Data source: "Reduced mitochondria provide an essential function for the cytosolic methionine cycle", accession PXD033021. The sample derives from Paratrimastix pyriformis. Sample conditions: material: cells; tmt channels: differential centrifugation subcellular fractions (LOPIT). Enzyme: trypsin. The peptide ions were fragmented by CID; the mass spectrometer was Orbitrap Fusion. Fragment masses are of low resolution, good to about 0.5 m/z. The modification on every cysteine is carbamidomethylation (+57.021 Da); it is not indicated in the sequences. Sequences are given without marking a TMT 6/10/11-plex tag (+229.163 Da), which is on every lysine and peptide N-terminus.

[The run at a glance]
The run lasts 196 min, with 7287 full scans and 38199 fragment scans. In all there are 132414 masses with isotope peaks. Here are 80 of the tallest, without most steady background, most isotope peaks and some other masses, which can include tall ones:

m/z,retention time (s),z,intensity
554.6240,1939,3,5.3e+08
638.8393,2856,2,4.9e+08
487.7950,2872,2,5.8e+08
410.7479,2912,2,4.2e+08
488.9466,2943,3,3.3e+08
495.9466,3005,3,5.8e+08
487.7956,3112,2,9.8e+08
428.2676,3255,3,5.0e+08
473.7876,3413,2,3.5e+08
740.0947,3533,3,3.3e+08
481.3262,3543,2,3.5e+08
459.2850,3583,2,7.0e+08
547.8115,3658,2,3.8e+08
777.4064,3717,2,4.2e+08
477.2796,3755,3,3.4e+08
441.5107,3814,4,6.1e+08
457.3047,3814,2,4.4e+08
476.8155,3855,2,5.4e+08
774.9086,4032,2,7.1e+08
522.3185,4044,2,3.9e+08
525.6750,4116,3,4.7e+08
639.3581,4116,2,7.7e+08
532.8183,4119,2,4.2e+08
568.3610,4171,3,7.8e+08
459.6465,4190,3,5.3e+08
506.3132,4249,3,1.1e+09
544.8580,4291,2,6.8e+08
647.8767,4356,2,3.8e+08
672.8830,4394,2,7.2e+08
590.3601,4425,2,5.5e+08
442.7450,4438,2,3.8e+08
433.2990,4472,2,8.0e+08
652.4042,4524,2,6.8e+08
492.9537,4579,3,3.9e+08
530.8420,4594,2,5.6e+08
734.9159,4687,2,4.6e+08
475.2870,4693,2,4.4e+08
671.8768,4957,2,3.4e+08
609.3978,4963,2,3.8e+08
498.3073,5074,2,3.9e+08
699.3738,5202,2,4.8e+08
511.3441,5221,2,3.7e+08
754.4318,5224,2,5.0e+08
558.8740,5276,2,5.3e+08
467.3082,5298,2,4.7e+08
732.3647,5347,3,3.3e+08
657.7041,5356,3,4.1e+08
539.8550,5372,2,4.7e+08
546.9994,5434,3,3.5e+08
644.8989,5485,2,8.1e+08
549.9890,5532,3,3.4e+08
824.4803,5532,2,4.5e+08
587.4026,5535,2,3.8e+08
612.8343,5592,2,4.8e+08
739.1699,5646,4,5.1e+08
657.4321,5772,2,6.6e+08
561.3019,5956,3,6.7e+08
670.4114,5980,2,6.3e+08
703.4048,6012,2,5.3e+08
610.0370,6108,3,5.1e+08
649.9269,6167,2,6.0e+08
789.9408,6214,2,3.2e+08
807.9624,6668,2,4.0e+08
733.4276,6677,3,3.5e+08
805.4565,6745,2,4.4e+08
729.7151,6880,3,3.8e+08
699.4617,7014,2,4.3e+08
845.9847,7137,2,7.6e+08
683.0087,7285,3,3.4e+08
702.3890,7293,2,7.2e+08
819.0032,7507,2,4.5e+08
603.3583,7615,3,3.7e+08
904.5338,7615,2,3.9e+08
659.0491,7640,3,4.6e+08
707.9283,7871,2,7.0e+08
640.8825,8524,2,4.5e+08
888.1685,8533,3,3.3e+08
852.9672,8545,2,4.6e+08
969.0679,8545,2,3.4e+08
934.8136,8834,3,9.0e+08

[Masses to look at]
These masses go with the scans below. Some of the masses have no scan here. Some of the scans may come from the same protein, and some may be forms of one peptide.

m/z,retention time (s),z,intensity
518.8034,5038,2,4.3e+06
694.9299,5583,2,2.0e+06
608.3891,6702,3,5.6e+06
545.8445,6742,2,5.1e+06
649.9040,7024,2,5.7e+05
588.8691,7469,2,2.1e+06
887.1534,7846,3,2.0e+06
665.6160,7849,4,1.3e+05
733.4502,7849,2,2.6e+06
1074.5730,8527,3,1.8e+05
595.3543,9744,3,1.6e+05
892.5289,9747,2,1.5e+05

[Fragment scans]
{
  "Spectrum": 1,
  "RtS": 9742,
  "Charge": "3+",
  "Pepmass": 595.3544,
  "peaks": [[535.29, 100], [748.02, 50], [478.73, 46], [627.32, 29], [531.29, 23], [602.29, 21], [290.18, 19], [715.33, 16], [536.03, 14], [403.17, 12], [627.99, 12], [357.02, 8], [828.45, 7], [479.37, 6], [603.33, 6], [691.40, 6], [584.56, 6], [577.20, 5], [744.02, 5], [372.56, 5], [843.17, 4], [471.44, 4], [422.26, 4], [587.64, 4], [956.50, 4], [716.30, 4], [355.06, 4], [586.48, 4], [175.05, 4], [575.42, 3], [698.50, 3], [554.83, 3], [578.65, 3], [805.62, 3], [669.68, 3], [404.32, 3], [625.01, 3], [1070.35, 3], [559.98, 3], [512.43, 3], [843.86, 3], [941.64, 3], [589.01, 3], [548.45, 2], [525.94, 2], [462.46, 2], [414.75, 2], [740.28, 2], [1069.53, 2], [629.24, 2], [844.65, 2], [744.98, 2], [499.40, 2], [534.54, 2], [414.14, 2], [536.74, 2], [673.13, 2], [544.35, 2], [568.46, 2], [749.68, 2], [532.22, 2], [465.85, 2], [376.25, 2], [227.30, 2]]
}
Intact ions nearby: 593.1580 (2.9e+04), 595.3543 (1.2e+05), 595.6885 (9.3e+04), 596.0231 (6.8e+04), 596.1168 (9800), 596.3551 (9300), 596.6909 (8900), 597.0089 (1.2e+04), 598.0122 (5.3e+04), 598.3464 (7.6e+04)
Ranked matches: {"SAIDGAVLLLAQLDR": "firm, 99%"}
Source protein: Ubiquitin protein ligase (PAPYR_2653, A0ABQ8UQQ8)
Annotation: [(175.05, "y1"), (290.18, "y2"), (403.17, "y3"), (531.29, "y4"), (602.29, "y5"), (715.33, "y6"), (828.45, "y7"), (414.75, "y7++"), (941.64, "y8"), (471.44, "y8++"), (422.26, "b7++"), (956.50, "b8"), (478.73, "b8++"), (1069.53, "b9"), (535.29, "b9++"), (627.32, "b11++"), (691.40, "b12++"), (748.02, "b13++"), (404.32, "y3 isotope"), (532.22, "y4 isotope"), (603.33, "y5 isotope"), (716.30, "y6 isotope")]

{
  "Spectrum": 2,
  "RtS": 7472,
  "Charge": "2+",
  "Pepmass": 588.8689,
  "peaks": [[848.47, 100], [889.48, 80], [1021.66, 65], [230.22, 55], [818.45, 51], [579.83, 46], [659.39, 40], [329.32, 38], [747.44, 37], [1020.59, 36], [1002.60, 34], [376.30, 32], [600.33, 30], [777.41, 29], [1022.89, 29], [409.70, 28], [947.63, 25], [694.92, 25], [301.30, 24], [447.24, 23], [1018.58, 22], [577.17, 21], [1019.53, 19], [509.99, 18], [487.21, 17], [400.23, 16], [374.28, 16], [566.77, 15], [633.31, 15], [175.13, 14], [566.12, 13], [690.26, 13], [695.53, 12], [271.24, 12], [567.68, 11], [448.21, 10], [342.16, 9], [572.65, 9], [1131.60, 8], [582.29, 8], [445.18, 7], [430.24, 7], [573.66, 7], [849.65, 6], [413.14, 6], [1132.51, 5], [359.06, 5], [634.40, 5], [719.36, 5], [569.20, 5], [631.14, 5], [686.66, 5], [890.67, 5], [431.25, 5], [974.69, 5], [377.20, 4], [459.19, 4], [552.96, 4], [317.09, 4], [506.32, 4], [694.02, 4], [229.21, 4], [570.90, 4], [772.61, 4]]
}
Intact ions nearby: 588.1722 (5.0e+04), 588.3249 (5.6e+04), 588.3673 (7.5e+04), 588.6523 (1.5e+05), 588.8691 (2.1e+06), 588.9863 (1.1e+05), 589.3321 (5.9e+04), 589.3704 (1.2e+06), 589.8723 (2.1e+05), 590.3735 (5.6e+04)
Ranked matches: {"VASLFAALR": "firm, 99%"}
Source protein: UPF0505 protein C16orf62 (PAPYR_9680, A0ABQ8UAL4)
Annotation: [(175.13, "y1"), (359.06, "y3"), (430.24, "y4"), (577.17, "y5"), (690.26, "y6"), (777.41, "y7"), (848.47, "y8"), (329.32, "b1"), (400.23, "b2"), (487.21, "b3"), (600.33, "b4"), (747.44, "b5"), (818.45, "b6"), (889.48, "b7"), (1002.60, "b8"), (342.16, "y3-NH3"), (413.14, "y4-NH3"), (582.29, "b4-H2O"), (301.30, "a1"), (459.19, "a3"), (719.36, "a5"), (579.83, "prec-H2O++"), (849.65, "y8 isotope"), (890.67, "b7 isotope")]

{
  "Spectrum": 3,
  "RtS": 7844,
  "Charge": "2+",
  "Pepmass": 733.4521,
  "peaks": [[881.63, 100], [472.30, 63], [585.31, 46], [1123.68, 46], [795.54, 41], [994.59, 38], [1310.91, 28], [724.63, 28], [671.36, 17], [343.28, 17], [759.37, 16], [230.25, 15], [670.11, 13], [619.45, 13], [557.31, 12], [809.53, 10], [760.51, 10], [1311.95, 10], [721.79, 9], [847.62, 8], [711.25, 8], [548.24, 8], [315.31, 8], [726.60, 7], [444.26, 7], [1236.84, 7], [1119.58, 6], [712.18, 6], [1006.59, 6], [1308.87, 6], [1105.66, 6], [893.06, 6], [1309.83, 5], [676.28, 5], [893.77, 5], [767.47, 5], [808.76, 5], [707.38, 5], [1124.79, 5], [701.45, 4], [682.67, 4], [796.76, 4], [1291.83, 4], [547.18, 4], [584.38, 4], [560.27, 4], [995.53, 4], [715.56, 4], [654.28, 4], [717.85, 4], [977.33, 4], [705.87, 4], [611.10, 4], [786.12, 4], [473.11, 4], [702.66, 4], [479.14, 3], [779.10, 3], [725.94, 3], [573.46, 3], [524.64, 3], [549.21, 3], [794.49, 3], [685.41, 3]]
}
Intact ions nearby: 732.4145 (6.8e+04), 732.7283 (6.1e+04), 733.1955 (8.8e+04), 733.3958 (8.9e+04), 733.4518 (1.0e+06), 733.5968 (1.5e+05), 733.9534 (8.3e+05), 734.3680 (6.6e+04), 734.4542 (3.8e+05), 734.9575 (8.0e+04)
Ranked matches: {"IELPLPNLTAR": "firm, 99%"}
Source protein: Vacuolar protein 8 (PAPYR_2846, A0ABQ8UR41)
Annotation: [(671.36, "y6"), (881.63, "y8"), (994.59, "y9"), (1123.68, "y10"), (343.28, "b1"), (472.30, "b2"), (585.31, "b3"), (795.54, "b5"), (1006.59, "b7"), (1119.58, "b8"), (1291.83, "b10"), (1105.66, "y10-H2O"), (315.31, "a1"), (444.26, "a2"), (557.31, "a3 or y5-NH3"), (724.63, "prec-H2O++"), (473.11, "b2 isotope"), (995.53, "y9 isotope"), (1124.79, "y10 isotope")]

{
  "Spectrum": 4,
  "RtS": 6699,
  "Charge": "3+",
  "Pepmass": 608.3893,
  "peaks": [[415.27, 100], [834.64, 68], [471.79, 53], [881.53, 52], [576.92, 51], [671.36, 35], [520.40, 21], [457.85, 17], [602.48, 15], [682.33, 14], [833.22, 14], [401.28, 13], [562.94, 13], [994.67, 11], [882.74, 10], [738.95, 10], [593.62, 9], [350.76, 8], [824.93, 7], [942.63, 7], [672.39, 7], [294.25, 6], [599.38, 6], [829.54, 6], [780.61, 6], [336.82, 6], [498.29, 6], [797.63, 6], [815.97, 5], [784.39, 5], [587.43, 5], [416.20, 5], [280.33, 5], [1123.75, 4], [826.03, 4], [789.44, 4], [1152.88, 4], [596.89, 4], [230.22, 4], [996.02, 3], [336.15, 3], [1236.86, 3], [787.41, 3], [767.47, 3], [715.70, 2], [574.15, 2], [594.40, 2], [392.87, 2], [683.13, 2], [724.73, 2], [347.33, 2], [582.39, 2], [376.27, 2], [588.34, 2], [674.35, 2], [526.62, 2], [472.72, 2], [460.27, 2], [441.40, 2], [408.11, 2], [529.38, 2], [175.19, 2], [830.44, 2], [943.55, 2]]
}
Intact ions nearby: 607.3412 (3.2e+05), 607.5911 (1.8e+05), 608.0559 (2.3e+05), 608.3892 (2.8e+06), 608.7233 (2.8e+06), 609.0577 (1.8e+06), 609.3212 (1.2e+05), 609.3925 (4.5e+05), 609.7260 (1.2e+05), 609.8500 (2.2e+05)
Against scan 3, the neutral mass is about 357.26 Da heavier. Recurring here: that scan's y6, y8, y9 and y10. Moved by the same mass: that scan's b2 to 829.54 (b3 here), b3 to 942.63 (b4 here), b5 to 1152.88 (b6 here).
Ranked matches: {"KIELPLPNLTAR": "firm, 99%"}
Source protein: Vacuolar protein 8 (PAPYR_2846, A0ABQ8UR41)
Annotation: [(175.19, "y1"), (347.33, "y3"), (460.27, "y4"), (671.36, "y6"), (336.15, "y6++"), (784.39, "y7"), (392.87, "y7++"), (881.53, "y8"), (994.67, "y9"), (1123.75, "y10"), (1236.86, "y11"), (587.43, "b1"), (294.25, "b1++"), (350.76, "b2++"), (829.54, "b3"), (415.27, "b3++"), (942.63, "b4"), (471.79, "b4++"), (520.40, "b5++"), (1152.88, "b6"), (576.92, "b6++"), (682.33, "b8++"), (738.95, "b9++"), (789.44, "b10++"), (824.93, "b11++"), (767.47, "y7-NH3"), (780.61, "b10-H2O++"), (815.97, "b11-H2O++"), (602.48, "prec-H2O+++"), (588.34, "b1 isotope"), (672.39, "y6 isotope"), (830.44, "b3 isotope"), (943.55, "b4 isotope")]

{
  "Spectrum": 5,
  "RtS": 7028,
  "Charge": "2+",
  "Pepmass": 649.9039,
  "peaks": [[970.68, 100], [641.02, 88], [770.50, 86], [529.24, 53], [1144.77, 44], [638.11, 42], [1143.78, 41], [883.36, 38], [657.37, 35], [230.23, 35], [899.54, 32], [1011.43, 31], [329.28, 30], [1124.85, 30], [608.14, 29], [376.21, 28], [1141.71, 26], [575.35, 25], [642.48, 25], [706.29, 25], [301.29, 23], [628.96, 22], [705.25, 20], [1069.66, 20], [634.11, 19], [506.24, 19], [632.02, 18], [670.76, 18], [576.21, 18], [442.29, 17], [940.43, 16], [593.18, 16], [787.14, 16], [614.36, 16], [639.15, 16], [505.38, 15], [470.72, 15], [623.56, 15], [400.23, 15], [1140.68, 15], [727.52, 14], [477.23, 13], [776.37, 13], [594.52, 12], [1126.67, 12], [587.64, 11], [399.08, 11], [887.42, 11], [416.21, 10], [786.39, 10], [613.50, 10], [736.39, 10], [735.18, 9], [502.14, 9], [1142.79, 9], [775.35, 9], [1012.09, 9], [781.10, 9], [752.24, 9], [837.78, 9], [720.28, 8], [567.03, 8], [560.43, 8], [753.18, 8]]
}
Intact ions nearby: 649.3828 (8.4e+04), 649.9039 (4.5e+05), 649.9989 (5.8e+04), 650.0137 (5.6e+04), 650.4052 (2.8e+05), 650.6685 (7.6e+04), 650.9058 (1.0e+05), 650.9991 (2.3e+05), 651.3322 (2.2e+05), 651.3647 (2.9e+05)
Ranked matches: {"VAEQLLGAIR": "tentative, 60%", "VAEQILGALR": "tentative, 40%"}
Mass alone cannot separate the I and L versions.
Source protein: Vacuolar protein 8 (PAPYR_2846, A0ABQ8UR41)
Annotation for the leading candidate: [(416.21, "y4"), (642.48, "y6"), (770.50, "y7"), (899.54, "y8"), (970.68, "y9"), (329.28, "b1"), (400.23, "b2"), (657.37, "b4"), (883.36, "b6"), (940.43, "b7"), (1011.43, "b8"), (1124.85, "b9"), (301.29, "a1"), (529.24, "y5 or b3"), (641.02, "prec-H2O++")]

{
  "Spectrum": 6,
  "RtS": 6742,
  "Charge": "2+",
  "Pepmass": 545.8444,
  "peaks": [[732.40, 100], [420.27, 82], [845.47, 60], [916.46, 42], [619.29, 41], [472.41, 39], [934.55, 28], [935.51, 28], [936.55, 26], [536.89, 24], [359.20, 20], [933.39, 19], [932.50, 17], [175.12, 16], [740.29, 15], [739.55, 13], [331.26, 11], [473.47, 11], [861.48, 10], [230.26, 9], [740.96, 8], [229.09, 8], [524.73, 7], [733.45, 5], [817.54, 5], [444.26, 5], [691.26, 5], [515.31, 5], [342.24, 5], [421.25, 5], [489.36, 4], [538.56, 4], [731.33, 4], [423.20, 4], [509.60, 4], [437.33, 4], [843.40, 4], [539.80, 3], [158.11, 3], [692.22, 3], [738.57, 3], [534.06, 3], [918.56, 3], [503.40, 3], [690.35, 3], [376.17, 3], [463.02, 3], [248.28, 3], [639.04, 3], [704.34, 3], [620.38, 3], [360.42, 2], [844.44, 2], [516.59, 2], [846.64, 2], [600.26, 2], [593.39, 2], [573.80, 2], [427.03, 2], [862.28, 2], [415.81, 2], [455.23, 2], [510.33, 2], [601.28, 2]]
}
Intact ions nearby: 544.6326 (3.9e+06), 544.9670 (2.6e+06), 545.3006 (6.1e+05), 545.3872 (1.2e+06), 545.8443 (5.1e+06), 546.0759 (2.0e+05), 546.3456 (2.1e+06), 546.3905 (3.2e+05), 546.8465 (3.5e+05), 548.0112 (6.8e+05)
Ranked matches: {"ELFLLAR": "firm, 99%"}
Source protein: Vacuolar protein 8 (PAPYR_2846, A0ABQ8UR41)
Annotation: [(175.12, "y1"), (472.41, "y4"), (732.40, "y6"), (845.47, "b5"), (916.46, "b6"), (158.11, "y1-NH3"), (229.09, "y2-NH3"), (342.24, "y3-NH3"), (331.26, "a1"), (444.26, "a2"), (359.20, "y3 or b1"), (619.29, "b3 or y5"), (536.89, "prec-H2O++"), (473.47, "y4 isotope"), (733.45, "y6 isotope"), (846.64, "b5 isotope")]

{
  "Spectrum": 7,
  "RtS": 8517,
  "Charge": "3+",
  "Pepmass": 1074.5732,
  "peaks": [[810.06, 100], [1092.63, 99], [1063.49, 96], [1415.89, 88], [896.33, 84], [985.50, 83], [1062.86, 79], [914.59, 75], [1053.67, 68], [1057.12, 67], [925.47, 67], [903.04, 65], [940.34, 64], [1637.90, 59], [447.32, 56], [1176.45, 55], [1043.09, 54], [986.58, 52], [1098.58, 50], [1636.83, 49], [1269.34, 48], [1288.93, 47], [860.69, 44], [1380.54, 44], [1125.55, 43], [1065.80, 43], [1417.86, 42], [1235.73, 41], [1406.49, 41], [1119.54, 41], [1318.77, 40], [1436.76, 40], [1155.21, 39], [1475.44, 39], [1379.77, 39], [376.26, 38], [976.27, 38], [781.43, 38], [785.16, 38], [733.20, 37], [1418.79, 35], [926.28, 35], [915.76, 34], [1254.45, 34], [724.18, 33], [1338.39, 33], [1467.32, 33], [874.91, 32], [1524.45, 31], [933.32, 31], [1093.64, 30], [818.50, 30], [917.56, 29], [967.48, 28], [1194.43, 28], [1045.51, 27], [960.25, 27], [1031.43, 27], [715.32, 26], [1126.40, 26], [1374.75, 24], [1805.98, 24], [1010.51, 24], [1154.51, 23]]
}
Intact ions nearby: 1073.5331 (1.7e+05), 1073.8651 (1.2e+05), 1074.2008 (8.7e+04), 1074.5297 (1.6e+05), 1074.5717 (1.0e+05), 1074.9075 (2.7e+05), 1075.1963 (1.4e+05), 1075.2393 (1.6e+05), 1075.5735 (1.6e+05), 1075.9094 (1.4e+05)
Ranked matches: {"FLNEYPVPVEPLEETHLAAQQLAEVR": "good, 90%"}
Source protein: Ubiquitin protein ligase (PAPYR_2653, A0ABQ8UQQ8)
Annotation: [(715.32, "y6"), (914.59, "y8"), (985.50, "y9"), (1098.58, "y10"), (1235.73, "y11"), (903.04, "y16++"), (1065.80, "y19++"), (896.33, "b5"), (1092.63, "b7"), (1417.86, "b10"), (1062.86, "b16++"), (1119.54, "b17++"), (1154.51, "b18++"), (1254.45, "b20++"), (1374.75, "b22++"), (1524.45, "b25++"), (733.20, "y13++ or b4"), (967.48, "y17++ or y9-H2O"), (915.76, "y8 isotope"), (986.58, "y9 isotope"), (1093.64, "b7 isotope"), (1418.79, "b10 isotope")]

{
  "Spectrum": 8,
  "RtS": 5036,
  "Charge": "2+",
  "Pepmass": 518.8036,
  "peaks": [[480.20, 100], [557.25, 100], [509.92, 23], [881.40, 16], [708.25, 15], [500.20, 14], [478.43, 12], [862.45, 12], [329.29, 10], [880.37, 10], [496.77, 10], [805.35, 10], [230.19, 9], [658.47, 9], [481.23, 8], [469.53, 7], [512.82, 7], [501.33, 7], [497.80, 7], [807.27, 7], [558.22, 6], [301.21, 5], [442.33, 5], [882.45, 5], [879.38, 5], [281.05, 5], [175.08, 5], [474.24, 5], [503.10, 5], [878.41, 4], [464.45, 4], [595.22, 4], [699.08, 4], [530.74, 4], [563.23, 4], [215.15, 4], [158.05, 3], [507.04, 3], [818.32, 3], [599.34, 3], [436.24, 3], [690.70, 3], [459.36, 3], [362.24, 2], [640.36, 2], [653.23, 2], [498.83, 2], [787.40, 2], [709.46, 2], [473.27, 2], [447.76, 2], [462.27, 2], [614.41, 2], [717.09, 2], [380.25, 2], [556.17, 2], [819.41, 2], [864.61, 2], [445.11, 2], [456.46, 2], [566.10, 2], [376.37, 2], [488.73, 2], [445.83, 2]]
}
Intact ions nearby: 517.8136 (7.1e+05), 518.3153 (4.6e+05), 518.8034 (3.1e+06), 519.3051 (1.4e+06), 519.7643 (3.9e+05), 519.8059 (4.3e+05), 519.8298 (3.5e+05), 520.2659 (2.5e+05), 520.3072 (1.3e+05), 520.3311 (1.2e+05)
Ranked matches: {"VLDTFGR": "firm, 99%"}
Source protein: UPF0505 protein C16orf62 (PAPYR_9680, A0ABQ8UAL4)
Annotation: [(175.08, "y1"), (480.20, "y4"), (595.22, "y5"), (708.25, "y6"), (329.29, "b1"), (442.33, "b2"), (557.25, "b3"), (658.47, "b4"), (805.35, "b5"), (862.45, "b6"), (158.05, "y1-NH3"), (215.15, "y2-NH3"), (362.24, "y3-NH3"), (640.36, "b4-H2O"), (787.40, "b5-H2O"), (301.21, "a1"), (509.92, "prec-H2O++"), (481.23, "y4 isotope"), (558.22, "b3 isotope")]

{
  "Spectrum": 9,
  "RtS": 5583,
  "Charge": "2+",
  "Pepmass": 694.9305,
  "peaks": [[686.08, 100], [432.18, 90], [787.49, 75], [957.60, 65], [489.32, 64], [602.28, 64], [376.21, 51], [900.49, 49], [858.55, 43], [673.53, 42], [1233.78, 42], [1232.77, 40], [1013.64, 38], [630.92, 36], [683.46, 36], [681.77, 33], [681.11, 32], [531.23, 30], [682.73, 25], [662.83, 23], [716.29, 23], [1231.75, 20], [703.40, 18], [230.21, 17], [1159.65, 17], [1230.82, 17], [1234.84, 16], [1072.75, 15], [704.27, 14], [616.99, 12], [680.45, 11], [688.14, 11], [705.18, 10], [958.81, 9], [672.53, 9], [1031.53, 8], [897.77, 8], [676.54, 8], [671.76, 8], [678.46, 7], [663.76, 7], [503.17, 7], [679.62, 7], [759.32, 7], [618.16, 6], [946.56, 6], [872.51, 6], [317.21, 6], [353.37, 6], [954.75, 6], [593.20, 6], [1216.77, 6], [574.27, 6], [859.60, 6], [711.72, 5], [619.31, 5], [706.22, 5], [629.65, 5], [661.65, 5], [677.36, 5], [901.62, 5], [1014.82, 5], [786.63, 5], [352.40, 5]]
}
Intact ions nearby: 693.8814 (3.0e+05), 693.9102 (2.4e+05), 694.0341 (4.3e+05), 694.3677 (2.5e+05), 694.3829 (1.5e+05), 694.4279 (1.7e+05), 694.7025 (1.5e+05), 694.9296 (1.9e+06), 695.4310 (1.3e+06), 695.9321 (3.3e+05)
Ranked matches: {"SDVANAILK": "firm, 99%"}
Source protein: Vacuolar protein 8 (PAPYR_2846, A0ABQ8UR41)
Annotation: [(376.21, "y1"), (489.32, "y2"), (673.53, "y4"), (787.49, "y5"), (858.55, "y6"), (957.60, "y7"), (1072.75, "y8"), (317.21, "b1"), (432.18, "b2"), (531.23, "b3"), (602.28, "b4"), (716.29, "b5"), (900.49, "b7"), (1013.64, "b8"), (503.17, "a3"), (574.27, "a4"), (759.32, "a6"), (872.51, "a7"), (686.08, "prec-H2O++"), (859.60, "y6 isotope"), (901.62, "b7 isotope"), (1014.82, "b8 isotope")]

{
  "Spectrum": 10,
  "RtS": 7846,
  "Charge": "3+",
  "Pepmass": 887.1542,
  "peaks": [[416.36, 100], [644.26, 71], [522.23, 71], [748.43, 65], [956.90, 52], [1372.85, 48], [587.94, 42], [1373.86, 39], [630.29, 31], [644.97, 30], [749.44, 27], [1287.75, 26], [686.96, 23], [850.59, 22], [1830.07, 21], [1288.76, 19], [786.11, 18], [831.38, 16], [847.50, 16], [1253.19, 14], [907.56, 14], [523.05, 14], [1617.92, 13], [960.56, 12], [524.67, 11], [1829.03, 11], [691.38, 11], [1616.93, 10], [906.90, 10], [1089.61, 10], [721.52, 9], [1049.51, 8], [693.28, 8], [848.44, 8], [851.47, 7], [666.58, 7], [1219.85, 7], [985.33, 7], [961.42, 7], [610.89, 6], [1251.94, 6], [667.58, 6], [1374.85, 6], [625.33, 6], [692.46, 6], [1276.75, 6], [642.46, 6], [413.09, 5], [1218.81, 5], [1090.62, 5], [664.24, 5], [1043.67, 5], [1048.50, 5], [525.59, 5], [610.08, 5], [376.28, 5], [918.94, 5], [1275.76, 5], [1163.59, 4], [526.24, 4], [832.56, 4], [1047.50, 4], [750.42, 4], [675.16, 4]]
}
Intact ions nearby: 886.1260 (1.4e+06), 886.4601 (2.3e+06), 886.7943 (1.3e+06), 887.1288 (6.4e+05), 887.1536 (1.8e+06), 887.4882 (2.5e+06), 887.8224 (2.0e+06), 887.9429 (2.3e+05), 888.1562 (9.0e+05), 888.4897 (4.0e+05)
Ranked matches: {"EKDPDMLPGEELVPYLTVR": "firm, 99%"}
Source protein: UPF0505 protein C16orf62 (PAPYR_9680, A0ABQ8UAL4)
Annotation: [(748.43, "y6"), (847.50, "y7"), (960.56, "y8"), (1089.61, "y9"), (1218.81, "y10"), (610.08, "y10++"), (1275.76, "y11"), (1372.85, "y12"), (686.96, "y12++"), (1616.93, "y14"), (1829.03, "y16"), (831.38, "b3"), (416.36, "b3++"), (1043.67, "b5"), (522.23, "b5++"), (587.94, "b6++"), (1287.75, "b7"), (644.26, "b7++"), (721.52, "b9++"), (786.11, "b10++"), (850.59, "b11++"), (906.90, "b12++"), (956.90, "b13++"), (749.44, "y6 isotope"), (832.56, "b3 isotope"), (848.44, "y7 isotope"), (961.42, "y8 isotope"), (1090.62, "y9 isotope"), (1288.76, "b7 isotope"), (1373.86, "y12 isotope")]

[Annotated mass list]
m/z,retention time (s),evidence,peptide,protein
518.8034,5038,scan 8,VLDTFGR,UPF0505 protein C16orf62 (A0ABQ8UAL4)
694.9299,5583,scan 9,SDVANAILK,Vacuolar protein 8 (A0ABQ8UR41)
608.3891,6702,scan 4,KIELPLPNLTAR,Vacuolar protein 8 (A0ABQ8UR41)
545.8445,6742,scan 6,ELFLLAR,Vacuolar protein 8 (A0ABQ8UR41)
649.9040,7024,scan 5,VAEQLLGAIR (I or L uncertain),Vacuolar protein 8 (A0ABQ8UR41)
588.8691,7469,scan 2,VASLFAALR,UPF0505 protein C16orf62 (A0ABQ8UAL4)
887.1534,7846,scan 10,EKDPDMLPGEELVPYLTVR,UPF0505 protein C16orf62 (A0ABQ8UAL4)
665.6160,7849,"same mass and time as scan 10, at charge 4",EKDPDMLPGEELVPYLTVR,UPF0505 protein C16orf62 (A0ABQ8UAL4)
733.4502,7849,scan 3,IELPLPNLTAR,Vacuolar protein 8 (A0ABQ8UR41)
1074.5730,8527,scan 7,FLNEYPVPVEPLEETHLAAQQLAEVR,Ubiquitin protein ligase (A0ABQ8UQQ8)
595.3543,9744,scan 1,SAIDGAVLLLAQLDR,Ubiquitin protein ligase (A0ABQ8UQQ8)
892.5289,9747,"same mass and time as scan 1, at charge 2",SAIDGAVLLLAQLDR,Ubiquitin protein ligase (A0ABQ8UQQ8)

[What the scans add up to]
- Scans 1 and 7: 2 peptides of Ubiquitin protein ligase (PAPYR_2653, A0ABQ8UQQ8). These scans cover residues 1535-1560 and 1656-1670 of its 8791 residues.
- Scans 2, 8 and 10: 3 peptides of UPF0505 protein C16orf62 (PAPYR_9680, A0ABQ8UAL4). These scans cover residues 74-92, 186-192 and 1086-1094 of its 1117 residues.
- Scans 3, 4, 5, 6 and 9: 5 peptides of Vacuolar protein 8 (PAPYR_2846, A0ABQ8UR41). These scans cover residues 92-100, 244-250, 573-582 and 974-985 of its 1023 residues.